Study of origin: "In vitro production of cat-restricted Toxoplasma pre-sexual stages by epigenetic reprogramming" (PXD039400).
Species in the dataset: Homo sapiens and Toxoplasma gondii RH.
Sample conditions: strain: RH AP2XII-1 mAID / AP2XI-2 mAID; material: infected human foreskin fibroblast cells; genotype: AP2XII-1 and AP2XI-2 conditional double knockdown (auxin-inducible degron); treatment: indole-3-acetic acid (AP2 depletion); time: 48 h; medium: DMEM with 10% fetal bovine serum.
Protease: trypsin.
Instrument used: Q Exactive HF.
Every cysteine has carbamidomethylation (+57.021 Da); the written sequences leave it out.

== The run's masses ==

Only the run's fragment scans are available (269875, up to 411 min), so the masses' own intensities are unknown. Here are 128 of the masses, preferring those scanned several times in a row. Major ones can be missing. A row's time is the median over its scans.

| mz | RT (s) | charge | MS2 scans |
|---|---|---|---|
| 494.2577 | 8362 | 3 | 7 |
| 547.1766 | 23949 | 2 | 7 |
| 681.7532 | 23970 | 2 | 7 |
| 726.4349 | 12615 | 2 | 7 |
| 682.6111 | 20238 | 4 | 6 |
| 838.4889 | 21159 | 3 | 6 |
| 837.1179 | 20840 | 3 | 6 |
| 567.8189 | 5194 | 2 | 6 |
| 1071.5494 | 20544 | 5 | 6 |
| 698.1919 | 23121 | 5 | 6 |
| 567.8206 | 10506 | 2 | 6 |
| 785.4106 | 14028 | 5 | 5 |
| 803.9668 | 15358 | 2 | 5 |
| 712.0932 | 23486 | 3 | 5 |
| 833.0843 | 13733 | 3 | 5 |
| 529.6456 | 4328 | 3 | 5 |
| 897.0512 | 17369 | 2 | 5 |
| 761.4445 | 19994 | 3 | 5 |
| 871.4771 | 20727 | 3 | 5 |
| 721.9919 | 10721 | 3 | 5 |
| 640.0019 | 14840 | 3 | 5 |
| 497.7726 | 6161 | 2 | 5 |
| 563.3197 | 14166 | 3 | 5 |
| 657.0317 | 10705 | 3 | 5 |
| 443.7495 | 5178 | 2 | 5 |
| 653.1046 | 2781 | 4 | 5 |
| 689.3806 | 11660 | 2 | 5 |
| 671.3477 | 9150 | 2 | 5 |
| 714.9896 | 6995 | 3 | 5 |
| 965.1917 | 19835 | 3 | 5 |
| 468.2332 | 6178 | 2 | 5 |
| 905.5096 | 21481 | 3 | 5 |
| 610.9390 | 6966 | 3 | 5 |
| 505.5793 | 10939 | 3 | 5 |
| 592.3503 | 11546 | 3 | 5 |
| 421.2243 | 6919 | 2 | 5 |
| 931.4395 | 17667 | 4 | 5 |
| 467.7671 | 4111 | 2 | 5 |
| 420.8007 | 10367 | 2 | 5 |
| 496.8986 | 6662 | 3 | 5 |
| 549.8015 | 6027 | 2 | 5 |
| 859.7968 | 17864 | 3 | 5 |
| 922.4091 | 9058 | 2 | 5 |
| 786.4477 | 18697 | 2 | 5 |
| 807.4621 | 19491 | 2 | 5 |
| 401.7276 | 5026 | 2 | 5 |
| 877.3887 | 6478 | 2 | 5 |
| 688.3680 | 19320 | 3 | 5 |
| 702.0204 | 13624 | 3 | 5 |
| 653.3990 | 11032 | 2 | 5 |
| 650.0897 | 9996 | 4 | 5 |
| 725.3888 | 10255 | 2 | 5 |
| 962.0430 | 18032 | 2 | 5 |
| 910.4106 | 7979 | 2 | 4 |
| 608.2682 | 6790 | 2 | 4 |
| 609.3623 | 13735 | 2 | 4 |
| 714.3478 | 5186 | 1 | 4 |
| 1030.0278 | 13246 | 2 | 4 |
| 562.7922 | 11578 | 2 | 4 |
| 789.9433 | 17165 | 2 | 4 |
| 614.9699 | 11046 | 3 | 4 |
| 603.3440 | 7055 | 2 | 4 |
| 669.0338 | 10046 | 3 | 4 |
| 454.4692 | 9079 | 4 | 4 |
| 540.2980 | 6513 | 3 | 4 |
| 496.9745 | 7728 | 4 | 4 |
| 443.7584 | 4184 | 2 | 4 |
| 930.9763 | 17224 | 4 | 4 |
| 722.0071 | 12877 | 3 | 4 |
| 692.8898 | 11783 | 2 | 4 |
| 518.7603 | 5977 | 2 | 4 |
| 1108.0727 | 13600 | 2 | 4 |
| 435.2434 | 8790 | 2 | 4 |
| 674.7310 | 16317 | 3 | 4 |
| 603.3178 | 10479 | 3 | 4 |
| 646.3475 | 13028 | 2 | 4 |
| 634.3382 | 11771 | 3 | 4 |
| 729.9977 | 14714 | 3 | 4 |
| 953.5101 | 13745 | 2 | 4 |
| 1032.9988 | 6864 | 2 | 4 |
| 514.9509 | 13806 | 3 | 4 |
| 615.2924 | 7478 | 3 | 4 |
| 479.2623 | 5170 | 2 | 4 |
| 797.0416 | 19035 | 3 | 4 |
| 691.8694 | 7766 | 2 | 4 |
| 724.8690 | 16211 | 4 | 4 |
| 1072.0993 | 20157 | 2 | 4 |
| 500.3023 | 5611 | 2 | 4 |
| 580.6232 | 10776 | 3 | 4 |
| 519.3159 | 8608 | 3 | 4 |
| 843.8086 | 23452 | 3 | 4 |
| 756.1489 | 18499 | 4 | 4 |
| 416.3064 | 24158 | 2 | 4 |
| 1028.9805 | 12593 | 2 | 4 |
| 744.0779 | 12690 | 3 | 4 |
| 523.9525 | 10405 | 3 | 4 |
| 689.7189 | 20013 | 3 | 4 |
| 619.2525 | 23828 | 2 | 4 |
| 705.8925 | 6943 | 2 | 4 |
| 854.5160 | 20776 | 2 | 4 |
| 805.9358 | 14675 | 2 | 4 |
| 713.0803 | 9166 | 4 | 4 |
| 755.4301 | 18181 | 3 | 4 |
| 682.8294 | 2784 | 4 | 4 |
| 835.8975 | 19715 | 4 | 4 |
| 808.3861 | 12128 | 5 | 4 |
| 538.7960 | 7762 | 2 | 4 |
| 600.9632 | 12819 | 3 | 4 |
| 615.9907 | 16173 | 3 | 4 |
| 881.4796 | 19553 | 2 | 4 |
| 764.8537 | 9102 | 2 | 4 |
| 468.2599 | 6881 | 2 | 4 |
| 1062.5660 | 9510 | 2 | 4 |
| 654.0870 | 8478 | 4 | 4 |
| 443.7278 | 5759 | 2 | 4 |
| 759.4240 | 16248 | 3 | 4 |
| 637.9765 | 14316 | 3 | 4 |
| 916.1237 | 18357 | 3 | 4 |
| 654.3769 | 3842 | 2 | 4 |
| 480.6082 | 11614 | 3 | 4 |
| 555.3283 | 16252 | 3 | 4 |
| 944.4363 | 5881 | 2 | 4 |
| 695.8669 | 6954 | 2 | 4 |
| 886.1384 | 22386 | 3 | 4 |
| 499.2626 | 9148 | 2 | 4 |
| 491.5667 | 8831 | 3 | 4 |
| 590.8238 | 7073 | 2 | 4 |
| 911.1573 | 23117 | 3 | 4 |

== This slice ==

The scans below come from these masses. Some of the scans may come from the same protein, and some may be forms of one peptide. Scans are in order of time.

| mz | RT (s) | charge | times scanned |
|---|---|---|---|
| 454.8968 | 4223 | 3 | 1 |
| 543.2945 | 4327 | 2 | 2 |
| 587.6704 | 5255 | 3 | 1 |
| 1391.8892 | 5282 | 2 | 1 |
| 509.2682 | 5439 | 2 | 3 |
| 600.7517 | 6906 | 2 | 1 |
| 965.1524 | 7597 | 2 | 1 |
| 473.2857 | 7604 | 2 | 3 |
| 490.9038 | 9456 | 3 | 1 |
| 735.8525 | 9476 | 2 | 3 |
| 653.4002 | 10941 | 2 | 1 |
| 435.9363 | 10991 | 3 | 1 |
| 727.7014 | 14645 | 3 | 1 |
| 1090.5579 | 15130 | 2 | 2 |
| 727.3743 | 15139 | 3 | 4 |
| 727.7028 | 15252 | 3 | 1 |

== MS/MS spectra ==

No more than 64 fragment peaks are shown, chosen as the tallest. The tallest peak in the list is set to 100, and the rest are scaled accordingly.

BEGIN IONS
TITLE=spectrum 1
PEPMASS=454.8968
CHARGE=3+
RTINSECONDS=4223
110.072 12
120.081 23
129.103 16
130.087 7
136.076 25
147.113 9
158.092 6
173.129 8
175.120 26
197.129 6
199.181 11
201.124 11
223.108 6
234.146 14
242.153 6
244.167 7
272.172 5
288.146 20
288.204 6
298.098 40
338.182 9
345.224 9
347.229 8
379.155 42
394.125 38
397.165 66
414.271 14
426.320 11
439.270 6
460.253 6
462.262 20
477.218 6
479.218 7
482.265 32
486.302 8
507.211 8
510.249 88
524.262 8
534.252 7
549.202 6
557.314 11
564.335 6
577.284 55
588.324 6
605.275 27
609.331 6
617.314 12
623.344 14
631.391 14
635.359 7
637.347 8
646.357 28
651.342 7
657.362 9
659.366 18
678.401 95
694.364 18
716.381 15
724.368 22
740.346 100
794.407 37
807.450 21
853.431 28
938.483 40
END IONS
Ion assignments: 147.113 is y(1) +K | 234.146 is y(2) +S | 347.229 is y(3) +L | 462.262 is y(4) +D | 577.284 is y(5) +D | 740.346 is y(6) +Y | 853.431 is y(7) +I | 298.098 is b(2) +HC | 397.165 is b(3) +V | 510.249 is b(4) +I | 129.103 is y(1)-H2O | 130.087 is y(1)-NH3 | 379.155 is b(3)-H2O | 173.129 is internal LS-CO | 201.124 is internal LS | 394.125 is internal YDD | 507.211 is internal IYDD | 110.072 is immonium H | 136.076 is immonium Y
Likeliest peptide: HCVIIYDDLSK - very strong, 99%
Protein: ATP synthase subunit alpha (BN1205_044830, A0A0F7UU73, Toxoplasma gondii)

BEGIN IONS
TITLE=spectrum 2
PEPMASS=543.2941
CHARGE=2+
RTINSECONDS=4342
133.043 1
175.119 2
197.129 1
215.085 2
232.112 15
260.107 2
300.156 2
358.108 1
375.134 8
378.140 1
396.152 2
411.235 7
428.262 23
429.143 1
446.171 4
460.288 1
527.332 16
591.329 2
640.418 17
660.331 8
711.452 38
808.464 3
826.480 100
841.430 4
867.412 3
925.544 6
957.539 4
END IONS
Ion assignments: 175.119 is y(1) +R | 428.262 is y(4) +PVG | 527.332 is y(5) +V | 640.418 is y(6) +L | 711.452 is y(7) +A | 826.480 is y(8) +D | 925.544 is y(9) +V | 260.107 is b(2) +CV | 375.134 is b(3) +D | 446.171 is b(4) +A | 411.235 is y(4)-NH3 | 808.464 is y(8)-H2O | 133.043 is a(1) | 232.112 is a(2) | 197.129 is internal VP | 300.156 is internal DAL
Likeliest peptide: CVDALVPVGR - very strong, 99%
Protein: ATP synthase subunit alpha (BN1205_044830, A0A0F7UU73, Toxoplasma gondii)

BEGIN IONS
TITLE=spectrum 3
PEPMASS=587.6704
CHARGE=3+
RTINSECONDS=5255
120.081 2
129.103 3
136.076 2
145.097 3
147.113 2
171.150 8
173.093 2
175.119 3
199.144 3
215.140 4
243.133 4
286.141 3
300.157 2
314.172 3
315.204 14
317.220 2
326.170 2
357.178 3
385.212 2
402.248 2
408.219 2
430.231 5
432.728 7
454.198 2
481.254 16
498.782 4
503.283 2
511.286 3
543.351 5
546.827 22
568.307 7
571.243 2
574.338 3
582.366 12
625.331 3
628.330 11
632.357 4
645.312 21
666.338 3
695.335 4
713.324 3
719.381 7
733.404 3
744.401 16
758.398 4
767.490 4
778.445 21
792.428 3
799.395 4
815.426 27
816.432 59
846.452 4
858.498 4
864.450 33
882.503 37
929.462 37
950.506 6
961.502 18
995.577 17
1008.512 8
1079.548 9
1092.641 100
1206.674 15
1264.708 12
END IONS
Ion assignments: 147.113 is y(1) +K | 315.204 is y(3) +PA | 582.366 is y(6) +GPI | 767.490 is y(8) +GK | 882.503 is y(9) +D | 995.577 is y(10) +I | 1092.641 is y(11) +P | 546.827 is y(11)^2 | 1206.674 is y(12) +N | 632.357 is y(13)^2 +G | 199.144 is b(2) +VV | 314.172 is b(3) +D | 385.212 is b(4) +A | 129.103 is y(1)-H2O | 171.150 is a(2) | 286.141 is internal VDA | 300.157 is internal DAL | 326.170 is internal PID | 357.178 is internal DALG | 511.286 is internal PIDGK | 568.307 is internal PIDGKG
Likeliest peptide: VVDALGNPIDGKGPIPAK - very strong, 99%
Protein: ATP synthase subunit alpha (BN1205_044830, A0A0F7UU73, Toxoplasma gondii)

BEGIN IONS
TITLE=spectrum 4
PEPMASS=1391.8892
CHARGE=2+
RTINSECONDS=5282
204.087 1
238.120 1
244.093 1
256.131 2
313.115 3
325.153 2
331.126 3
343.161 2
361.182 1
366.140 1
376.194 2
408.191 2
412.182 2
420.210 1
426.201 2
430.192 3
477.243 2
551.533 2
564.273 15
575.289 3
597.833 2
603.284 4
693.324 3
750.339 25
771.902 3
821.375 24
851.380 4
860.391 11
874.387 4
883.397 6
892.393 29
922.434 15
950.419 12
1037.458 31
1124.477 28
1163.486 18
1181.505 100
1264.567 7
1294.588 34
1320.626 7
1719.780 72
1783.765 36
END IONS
Ion assignments: no assignments
Likeliest peptide: unknown

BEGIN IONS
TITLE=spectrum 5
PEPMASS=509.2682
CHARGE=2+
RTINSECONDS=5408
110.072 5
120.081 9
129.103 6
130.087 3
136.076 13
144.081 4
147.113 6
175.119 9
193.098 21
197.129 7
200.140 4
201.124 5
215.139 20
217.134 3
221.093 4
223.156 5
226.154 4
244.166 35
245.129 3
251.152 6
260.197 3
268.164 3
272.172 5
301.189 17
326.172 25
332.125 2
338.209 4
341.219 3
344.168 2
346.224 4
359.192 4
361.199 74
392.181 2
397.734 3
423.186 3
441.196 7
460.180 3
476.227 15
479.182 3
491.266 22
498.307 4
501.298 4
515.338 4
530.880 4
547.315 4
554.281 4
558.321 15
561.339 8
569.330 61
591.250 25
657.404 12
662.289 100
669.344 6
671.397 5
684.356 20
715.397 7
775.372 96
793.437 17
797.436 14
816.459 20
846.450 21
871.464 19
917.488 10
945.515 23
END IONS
Ion assignments: 147.113 is y(1) +K | 244.166 is y(2) +P | 359.192 is y(3) +D | 569.330 is y(5) +PL | 684.356 is y(6) +D | 797.436 is y(7) +L | 221.093 is b(2) +GY | 129.103 is y(1)-H2O | 130.087 is y(1)-NH3 | 226.154 is y(2)-H2O | 193.098 is a(2) | 326.172 is internal LDP | 392.181 is internal YLD | 441.196 is internal DPLD | 136.076 is immonium Y
Likeliest peptide: GYLDPLDPK - very strong, 99%
Protein: ATP synthase subunit alpha (BN1205_044830, A0A0F7UU73, Toxoplasma gondii)
Likely co-fragmented peptide: ELLADDWR, 2+, precursor 509.25. Ions: 175.119 is y(1) | 361.199 is y(2) | 476.227 is y(3) | 591.250 is y(4) | 662.289 is y(5) | 775.372 is y(6)

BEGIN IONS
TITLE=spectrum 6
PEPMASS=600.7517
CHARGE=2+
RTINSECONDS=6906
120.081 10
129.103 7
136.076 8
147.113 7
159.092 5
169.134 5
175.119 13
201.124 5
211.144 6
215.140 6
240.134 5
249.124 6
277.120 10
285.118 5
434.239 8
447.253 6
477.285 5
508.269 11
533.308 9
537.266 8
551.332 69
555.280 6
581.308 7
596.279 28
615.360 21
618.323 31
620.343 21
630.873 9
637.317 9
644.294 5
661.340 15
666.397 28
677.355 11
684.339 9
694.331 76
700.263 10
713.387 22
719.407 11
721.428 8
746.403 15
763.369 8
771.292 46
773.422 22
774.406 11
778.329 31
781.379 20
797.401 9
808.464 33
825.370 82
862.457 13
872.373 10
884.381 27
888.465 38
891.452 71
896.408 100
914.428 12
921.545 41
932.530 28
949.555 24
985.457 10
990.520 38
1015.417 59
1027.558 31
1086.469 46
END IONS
Ion assignments: 175.119 is y(1) +R | 508.269 is y(3) +WF | 637.317 is y(4) +E | 694.331 is y(5) +G | 825.370 is y(6) +M | 896.408 is y(7) +A | 120.081 is immonium F | 159.092 is immonium W
Likeliest peptide: SGCAMGEWFR - very strong, 99%
Protein: ATP synthase subunit alpha (BN1205_044830, A0A0F7UU73, Toxoplasma gondii)

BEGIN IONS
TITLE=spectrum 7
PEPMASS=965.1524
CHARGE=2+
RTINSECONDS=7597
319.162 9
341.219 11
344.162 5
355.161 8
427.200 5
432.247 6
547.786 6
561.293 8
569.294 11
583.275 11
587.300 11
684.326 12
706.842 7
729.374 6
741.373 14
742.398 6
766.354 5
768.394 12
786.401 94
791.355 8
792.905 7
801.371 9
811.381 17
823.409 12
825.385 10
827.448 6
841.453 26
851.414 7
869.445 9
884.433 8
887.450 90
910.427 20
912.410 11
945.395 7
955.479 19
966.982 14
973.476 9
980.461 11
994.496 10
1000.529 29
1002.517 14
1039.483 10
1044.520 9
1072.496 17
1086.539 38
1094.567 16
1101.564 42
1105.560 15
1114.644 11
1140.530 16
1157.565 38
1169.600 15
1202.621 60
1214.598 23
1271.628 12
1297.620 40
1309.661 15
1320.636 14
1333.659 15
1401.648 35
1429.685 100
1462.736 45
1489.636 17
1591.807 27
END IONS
Ion assignments: no assignments
Likeliest peptide: no confident match

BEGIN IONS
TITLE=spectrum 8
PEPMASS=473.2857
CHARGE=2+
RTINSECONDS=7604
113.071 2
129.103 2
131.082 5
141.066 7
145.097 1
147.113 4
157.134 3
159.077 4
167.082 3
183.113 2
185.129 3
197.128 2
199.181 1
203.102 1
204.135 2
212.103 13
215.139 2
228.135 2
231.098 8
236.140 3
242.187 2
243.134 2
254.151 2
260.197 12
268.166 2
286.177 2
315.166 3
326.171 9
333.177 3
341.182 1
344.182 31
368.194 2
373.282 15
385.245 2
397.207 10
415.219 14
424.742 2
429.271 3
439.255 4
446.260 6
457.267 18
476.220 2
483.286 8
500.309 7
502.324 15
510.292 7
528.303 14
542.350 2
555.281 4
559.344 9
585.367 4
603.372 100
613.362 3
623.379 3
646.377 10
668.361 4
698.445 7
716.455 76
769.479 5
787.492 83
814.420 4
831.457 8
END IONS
Ion assignments: 147.113 is y(1) +K | 260.197 is y(2) +L | 373.282 is y(3) +L | 502.324 is y(4) +E | 603.372 is y(5) +T | 716.455 is y(6) +L | 787.492 is y(7) +A | 159.077 is b(2) +GT | 129.103 is y(1)-H2O | 242.187 is y(2)-H2O | 585.367 is y(5)-H2O | 698.445 is y(6)-H2O | 769.479 is y(7)-H2O | 385.245 is y(7)-H2O^2 | 141.066 is b(2)-H2O | 212.103 is b(3)-H2O | 555.281 is b(6)-H2O | 668.361 is b(7)-H2O | 131.082 is a(2) | 157.134 is internal AL-CO | 185.129 is internal AL | 197.128 is internal LT-H2O | 203.102 is internal TE-CO | 215.139 is internal LT | 231.098 is internal TE | 243.134 is internal EL | 268.166 is internal TAL-H2O | 286.177 is internal TAL | 326.171 is internal LTE-H2O | 344.182 is internal LTE | 415.219 is internal ALTE | 457.267 is internal LTEL
Likeliest peptide: GTALTELLK - very strong, 99%
Protein: ATP synthase subunit alpha (BN1205_044830, A0A0F7UU73, Toxoplasma gondii)

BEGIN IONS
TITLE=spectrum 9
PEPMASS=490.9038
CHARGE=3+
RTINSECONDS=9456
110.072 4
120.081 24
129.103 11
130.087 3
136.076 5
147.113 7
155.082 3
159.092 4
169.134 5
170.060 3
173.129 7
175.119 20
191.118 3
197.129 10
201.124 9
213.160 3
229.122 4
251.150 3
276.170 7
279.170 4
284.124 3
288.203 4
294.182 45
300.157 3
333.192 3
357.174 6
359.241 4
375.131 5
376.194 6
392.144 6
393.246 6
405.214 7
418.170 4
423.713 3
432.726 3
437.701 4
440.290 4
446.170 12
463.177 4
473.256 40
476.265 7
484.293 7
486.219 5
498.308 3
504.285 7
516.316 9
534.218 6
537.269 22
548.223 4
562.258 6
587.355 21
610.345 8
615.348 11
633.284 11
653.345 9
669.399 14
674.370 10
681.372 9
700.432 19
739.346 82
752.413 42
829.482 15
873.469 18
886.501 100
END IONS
Ion assignments: 147.113 is y(1) +K | 294.182 is y(2) +F | 537.269 is y(4) +NE | 739.346 is y(6) +AM | 357.174 is b(4) | 486.219 is b(5) +E | 633.284 is b(6) +F | 129.103 is y(1)-H2O | 130.087 is y(1)-NH3 | 276.170 is y(2)-H2O | 405.214 is y(3)-H2O | 375.131 is internal MNE | 392.144 is internal DEF | 446.170 is internal AMNE | 120.081 is immonium F
Likeliest peptide: AAVDEFVAMNEFK - very strong, 99%
Protein: ATP synthase subunit alpha (BN1205_044830, A0A0F7UU73, Toxoplasma gondii)

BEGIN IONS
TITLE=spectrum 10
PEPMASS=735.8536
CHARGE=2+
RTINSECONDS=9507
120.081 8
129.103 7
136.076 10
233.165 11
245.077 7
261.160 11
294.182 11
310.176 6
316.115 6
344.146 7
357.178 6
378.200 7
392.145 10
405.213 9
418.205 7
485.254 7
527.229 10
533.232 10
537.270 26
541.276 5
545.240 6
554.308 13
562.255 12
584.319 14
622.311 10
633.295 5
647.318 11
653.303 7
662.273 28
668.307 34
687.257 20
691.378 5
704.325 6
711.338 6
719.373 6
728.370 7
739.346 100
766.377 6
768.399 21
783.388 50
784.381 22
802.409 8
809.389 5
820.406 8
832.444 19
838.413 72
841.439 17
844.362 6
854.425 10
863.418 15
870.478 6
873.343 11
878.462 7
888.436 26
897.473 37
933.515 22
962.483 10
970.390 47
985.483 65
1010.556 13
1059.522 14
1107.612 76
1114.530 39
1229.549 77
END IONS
Same neutral mass as scan 9, in a different charge state. Recurring here: that scan's b(4), b(6), y(2), y(4) and y(6).
Ion assignments: 294.182 is y(2) +FK | 537.270 is y(4) +NE | 668.307 is y(5) +M | 739.346 is y(6) +A | 838.413 is y(7) +V | 985.483 is y(8) +F | 1114.530 is y(9) +E | 1229.549 is y(10) +D | 357.178 is b(4) | 633.295 is b(6) +EF | 129.103 is y(1)-H2O | 405.213 is y(3)-H2O | 820.406 is y(7)-H2O | 344.146 is internal VDE | 392.145 is internal DEF | 120.081 is immonium F
Likeliest peptide: AAVDEFVAMNEFK - very strong, 99%
Protein: ATP synthase subunit alpha (BN1205_044830, A0A0F7UU73, Toxoplasma gondii)
Likely co-fragmented peptide: IFTPLLHEIEEK, 2+, precursor 734.91. Ions: 261.160 is b(2) | 784.381 is y(6) | 897.473 is y(7) | 1010.556 is y(8) | 1107.612 is y(9)

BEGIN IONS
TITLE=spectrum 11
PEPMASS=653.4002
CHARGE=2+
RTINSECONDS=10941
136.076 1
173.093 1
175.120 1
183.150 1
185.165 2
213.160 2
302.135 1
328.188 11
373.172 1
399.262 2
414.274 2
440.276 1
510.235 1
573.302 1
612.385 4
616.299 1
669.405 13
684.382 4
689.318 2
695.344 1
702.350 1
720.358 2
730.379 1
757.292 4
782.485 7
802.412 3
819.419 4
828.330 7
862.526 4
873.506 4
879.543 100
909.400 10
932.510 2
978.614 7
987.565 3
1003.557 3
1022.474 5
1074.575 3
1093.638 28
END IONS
Ion assignments: 175.120 is y(1) +R | 612.385 is y(6) | 669.405 is y(7) +G | 782.485 is y(8) +I | 879.543 is y(9) +P | 440.276 is y(9)^2 | 978.614 is y(10) +V | 1093.638 is y(11) +D | 213.160 is b(2) +IV | 328.188 is b(3) +D | 185.165 is a(2)
Likeliest peptide: IVDVPIGPGLLGR - very strong, 99%
Protein: ATP synthase subunit alpha (BN1205_044830, A0A0F7UU73, Toxoplasma gondii)

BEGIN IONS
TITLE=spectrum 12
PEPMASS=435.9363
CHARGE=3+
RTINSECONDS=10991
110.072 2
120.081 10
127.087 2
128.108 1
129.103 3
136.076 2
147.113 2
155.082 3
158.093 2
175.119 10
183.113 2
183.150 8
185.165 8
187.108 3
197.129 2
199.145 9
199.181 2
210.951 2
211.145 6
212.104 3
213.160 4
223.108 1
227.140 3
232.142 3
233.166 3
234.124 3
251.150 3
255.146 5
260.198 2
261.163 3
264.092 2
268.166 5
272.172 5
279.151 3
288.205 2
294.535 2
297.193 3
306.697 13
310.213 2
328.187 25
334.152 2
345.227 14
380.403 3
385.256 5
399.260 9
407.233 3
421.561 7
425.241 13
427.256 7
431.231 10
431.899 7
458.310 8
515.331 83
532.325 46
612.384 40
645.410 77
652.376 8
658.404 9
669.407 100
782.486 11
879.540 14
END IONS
Same neutral mass as scan 11, at another charge. Recurring here: scan 11's b(2), b(3), y(1), y(6), y(7), y(8) and y(9).
Ion assignments: 175.119 is y(1) +R | 232.142 is y(2) +G | 345.227 is y(3) +L | 458.310 is y(4) +L | 515.331 is y(5) +G | 612.384 is y(6) +P | 306.697 is y(6)^2 | 669.407 is y(7) +G | 782.486 is y(8) +I | 879.540 is y(9) +P | 213.160 is b(2) +IV | 328.187 is b(3) +D | 427.256 is b(4) +V | 158.093 is y(1)-NH3 | 652.376 is y(7)-NH3 | 185.165 is a(2) | 399.260 is a(4) | 127.087 is internal GP-CO | 155.082 is internal GP | 183.150 is internal PI-CO | 197.129 is internal VP | 211.145 is internal PI | 212.104 is internal GPG | 268.166 is internal PIG | 310.213 is internal VPI | 425.241 is internal DVPI
Likeliest peptide: IVDVPIGPGLLGR - very strong, 99%
Protein: ATP synthase subunit alpha (BN1205_044830, A0A0F7UU73, Toxoplasma gondii)

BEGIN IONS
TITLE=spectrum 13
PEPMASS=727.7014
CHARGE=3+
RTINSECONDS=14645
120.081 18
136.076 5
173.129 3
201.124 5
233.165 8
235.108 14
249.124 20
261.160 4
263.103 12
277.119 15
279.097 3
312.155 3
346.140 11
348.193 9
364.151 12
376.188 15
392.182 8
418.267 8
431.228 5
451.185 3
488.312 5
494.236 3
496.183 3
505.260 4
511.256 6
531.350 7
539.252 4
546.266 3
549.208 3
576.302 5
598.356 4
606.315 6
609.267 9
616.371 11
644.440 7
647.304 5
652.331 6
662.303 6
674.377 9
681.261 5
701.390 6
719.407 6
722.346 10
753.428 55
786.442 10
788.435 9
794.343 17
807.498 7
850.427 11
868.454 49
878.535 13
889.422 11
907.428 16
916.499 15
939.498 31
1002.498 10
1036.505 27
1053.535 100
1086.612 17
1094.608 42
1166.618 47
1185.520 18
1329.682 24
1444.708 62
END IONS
Ion assignments: 488.312 is y(4) | 616.371 is y(5) +Q | 753.428 is y(6) +H | 868.454 is y(7) +N[Deamidated] | 939.498 is y(8) +A | 1053.535 is y(9) +N | 1166.618 is y(10) +I | 1329.682 is y(11) +Y | 1444.708 is y(12) +D | 277.119 is b(2) +FE | 364.151 is b(3) +S | 598.356 is y(5)-H2O | 1036.505 is y(9)-NH3 | 346.140 is b(3)-H2O | 249.124 is a(2) | 173.129 is internal SL-CO | 201.124 is internal SL | 233.165 is internal LF-CO | 261.160 is internal LF | 279.097 is internal DY | 348.193 is internal SLF | 376.188 is internal FID | 392.182 is internal IDY | 494.236 is internal HQDI | 496.183 is internal N[Deamidated]HQD | 539.252 is internal FIDY | 120.081 is immonium F | 136.076 is immonium Y
Likeliest peptide: FESLFIDYINAN[Deamidated]HQDILK - very strong, 99%
Protein: ATP synthase subunit alpha (BN1205_044830, A0A0F7UU73, Toxoplasma gondii)

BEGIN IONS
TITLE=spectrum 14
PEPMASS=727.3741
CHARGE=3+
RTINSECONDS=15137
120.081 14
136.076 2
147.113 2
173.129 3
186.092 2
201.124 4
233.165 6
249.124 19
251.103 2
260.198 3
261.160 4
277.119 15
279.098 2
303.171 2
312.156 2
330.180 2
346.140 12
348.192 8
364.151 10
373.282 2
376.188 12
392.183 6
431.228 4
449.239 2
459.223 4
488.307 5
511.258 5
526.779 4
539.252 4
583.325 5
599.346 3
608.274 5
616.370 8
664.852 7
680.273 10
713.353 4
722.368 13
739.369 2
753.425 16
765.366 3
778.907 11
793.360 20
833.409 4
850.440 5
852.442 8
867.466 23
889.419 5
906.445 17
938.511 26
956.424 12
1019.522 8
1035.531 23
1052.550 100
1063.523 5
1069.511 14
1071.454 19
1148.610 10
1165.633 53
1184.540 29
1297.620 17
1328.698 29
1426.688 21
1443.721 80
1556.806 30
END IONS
Relative to scan 13, the neutral mass is about 0.98 Da lighter. The peaks in common include that scan's b(2), b(3), y(4), y(5) and y(6). Moved by the same mass: that scan's y(7) to 867.466, y(8) to 938.511, y(9) to 1052.550, y(10) to 1165.633, y(11) to 1328.698.
Ion assignments: 147.113 is y(1) +K | 260.198 is y(2) +L | 373.282 is y(3) +I | 488.307 is y(4) +D | 616.370 is y(5) +Q | 753.425 is y(6) +H | 867.466 is y(7) +N | 938.511 is y(8) +A | 1052.550 is y(9) +N | 526.779 is y(9)^2 | 1165.633 is y(10) +I | 583.325 is y(10)^2 | 1328.698 is y(11) +Y | 664.852 is y(11)^2 | 1443.721 is y(12) +D | 722.368 is y(12)^2 | 1556.806 is y(13) +I | 778.907 is y(13)^2 | 852.442 is y(14)^2 +F | 277.119 is b(2) +FE | 364.151 is b(3) +S | 599.346 is y(5)-NH3 | 850.440 is y(7)-NH3 | 1035.531 is y(9)-NH3 | 1148.610 is y(10)-NH3 | 1426.688 is y(12)-NH3 | 346.140 is b(3)-H2O | 459.223 is b(4)-H2O | 249.124 is a(2) | 173.129 is internal SL-CO | 201.124 is internal SL | 233.165 is internal LF-CO | 251.103 is internal DY-CO | 261.160 is internal LF | 279.098 is internal DY | 330.180 is internal SLF-H2O | 348.192 is internal SLF | 376.188 is internal FID | 392.183 is internal IDY | 539.252 is internal FIDY | 120.081 is immonium F | 136.076 is immonium Y
Likeliest peptide: FESLFIDYINANHQDILK - very strong, 99%
Protein: ATP synthase subunit alpha (BN1205_044830, A0A0F7UU73, Toxoplasma gondii)

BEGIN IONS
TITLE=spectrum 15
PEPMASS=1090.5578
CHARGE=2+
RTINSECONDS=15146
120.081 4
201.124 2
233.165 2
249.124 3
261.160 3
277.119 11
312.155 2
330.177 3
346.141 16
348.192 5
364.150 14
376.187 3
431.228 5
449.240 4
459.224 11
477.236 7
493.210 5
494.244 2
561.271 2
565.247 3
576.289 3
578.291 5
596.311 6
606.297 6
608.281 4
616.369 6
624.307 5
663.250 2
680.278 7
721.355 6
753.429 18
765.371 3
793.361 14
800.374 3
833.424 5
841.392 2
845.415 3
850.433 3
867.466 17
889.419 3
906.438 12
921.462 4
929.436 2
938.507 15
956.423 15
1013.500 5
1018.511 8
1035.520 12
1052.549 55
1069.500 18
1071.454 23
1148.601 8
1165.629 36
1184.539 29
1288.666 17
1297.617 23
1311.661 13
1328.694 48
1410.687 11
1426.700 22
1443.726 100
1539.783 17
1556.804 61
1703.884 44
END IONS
The same neutral mass as scan 14, at another charge and at about the same time. Shared peaks include that scan's y(6), y(7), y(8), y(9), y(10), y(11), y(12) and y(13).
Ion assignments: 616.369 is y(5) | 753.429 is y(6) +H | 867.466 is y(7) +N | 938.507 is y(8) +A | 1052.549 is y(9) +N | 1165.629 is y(10) +I | 1328.694 is y(11) +Y | 1443.726 is y(12) +D | 1556.804 is y(13) +I | 1703.884 is y(14) +F | 277.119 is b(2) +FE | 364.150 is b(3) +S | 477.236 is b(4) +L | 624.307 is b(5) +F | 850.433 is y(7)-NH3 | 1035.520 is y(9)-NH3 | 1148.601 is y(10)-NH3 | 1311.661 is y(11)-NH3 | 1426.700 is y(12)-NH3 | 1539.783 is y(13)-NH3 | 346.141 is b(3)-H2O | 459.224 is b(4)-H2O | 606.297 is b(5)-H2O | 249.124 is a(2) | 449.240 is a(4) | 596.311 is a(5) | 201.124 is internal SL | 233.165 is internal LF-CO | 261.160 is internal LF | 348.192 is internal SLF | 376.187 is internal FID | 120.081 is immonium F
Likeliest peptide: FESLFIDYINANHQDILK - very strong, 99%
Protein: ATP synthase subunit alpha (BN1205_044830, A0A0F7UU73, Toxoplasma gondii)

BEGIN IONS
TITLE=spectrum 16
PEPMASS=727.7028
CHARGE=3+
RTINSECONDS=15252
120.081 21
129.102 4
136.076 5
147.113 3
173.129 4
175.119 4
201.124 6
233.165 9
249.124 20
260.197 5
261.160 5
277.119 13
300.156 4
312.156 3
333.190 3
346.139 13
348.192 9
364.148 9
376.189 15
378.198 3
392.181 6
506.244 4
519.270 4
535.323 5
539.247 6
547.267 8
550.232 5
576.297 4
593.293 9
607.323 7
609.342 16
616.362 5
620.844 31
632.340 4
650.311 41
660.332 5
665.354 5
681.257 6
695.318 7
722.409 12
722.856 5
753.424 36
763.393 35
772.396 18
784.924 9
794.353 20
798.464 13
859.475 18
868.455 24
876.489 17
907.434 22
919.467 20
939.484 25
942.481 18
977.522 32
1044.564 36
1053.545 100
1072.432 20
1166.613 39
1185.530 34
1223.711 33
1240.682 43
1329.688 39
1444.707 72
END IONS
The same precursor as scan 13, but 10 min later. The peaks in common include that scan's y(5), y(6), y(7), y(8), y(9), y(10), y(11) and y(12).
Ion assignments: 147.113 is y(1) +K | 260.197 is y(2) +L | 616.362 is y(5) +QDI | 753.424 is y(6) +H | 868.455 is y(7) +N[Deamidated] | 939.484 is y(8) +A | 1053.545 is y(9) +N | 1166.613 is y(10) +I | 1329.688 is y(11) +Y | 665.354 is y(11)^2 | 1444.707 is y(12) +D | 722.856 is y(12)^2 | 277.119 is b(2) +FE | 364.148 is b(3) +S | 129.102 is y(1)-H2O | 346.139 is b(3)-H2O | 249.124 is a(2) | 173.129 is internal SL-CO | 201.124 is internal SL | 233.165 is internal LF-CO | 261.160 is internal LF | 348.192 is internal SLF | 376.189 is internal FID | 392.181 is internal IDY | 539.247 is internal FIDY | 120.081 is immonium F | 136.076 is immonium Y
Likeliest peptide: FESLFIDYINAN[Deamidated]HQDILK - very strong, 99%
Protein: ATP synthase subunit alpha (BN1205_044830, A0A0F7UU73, Toxoplasma gondii)

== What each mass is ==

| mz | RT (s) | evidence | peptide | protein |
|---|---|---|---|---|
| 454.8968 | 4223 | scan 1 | HCVIIYDDLSK | ATP synthase subunit alpha (A0A0F7UU73) |
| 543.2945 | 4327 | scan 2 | CVDALVPVGR | ATP synthase subunit alpha (A0A0F7UU73) |
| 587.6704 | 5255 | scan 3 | VVDALGNPIDGKGPIPAK | ATP synthase subunit alpha (A0A0F7UU73) |
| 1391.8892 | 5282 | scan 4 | unlabelled | - |
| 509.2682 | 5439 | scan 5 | GYLDPLDPK | ATP synthase subunit alpha (A0A0F7UU73) |
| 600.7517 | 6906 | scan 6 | SGCAMGEWFR | ATP synthase subunit alpha (A0A0F7UU73) |
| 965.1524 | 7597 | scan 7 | unlabelled | - |
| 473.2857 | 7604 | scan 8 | GTALTELLK | ATP synthase subunit alpha (A0A0F7UU73) |
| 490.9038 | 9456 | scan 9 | AAVDEFVAMNEFK | ATP synthase subunit alpha (A0A0F7UU73) |
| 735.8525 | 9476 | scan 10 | AAVDEFVAMNEFK | ATP synthase subunit alpha (A0A0F7UU73) |
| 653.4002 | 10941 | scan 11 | IVDVPIGPGLLGR | ATP synthase subunit alpha (A0A0F7UU73) |
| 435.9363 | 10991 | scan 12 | IVDVPIGPGLLGR | ATP synthase subunit alpha (A0A0F7UU73) |
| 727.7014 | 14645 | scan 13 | FESLFIDYINAN[Deamidated]HQDILK | ATP synthase subunit alpha (A0A0F7UU73) |
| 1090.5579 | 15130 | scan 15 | FESLFIDYINANHQDILK | ATP synthase subunit alpha (A0A0F7UU73) |
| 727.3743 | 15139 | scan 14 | FESLFIDYINANHQDILK | ATP synthase subunit alpha (A0A0F7UU73) |
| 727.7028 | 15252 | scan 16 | FESLFIDYINAN[Deamidated]HQDILK | ATP synthase subunit alpha (A0A0F7UU73) |

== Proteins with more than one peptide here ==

- Scans 1, 2, 3, 5, 6, 8, 9, 10, 11, 12, 13, 14, 15 and 16: 9 peptides of ATP synthase subunit alpha (BN1205_044830, A0A0F7UU73, Toxoplasma gondii). These scans cover residues 145-175, 203-212, 301-310, 315-325, 473-481, 503-511, 516-533 and 551-563 of its 565 residues.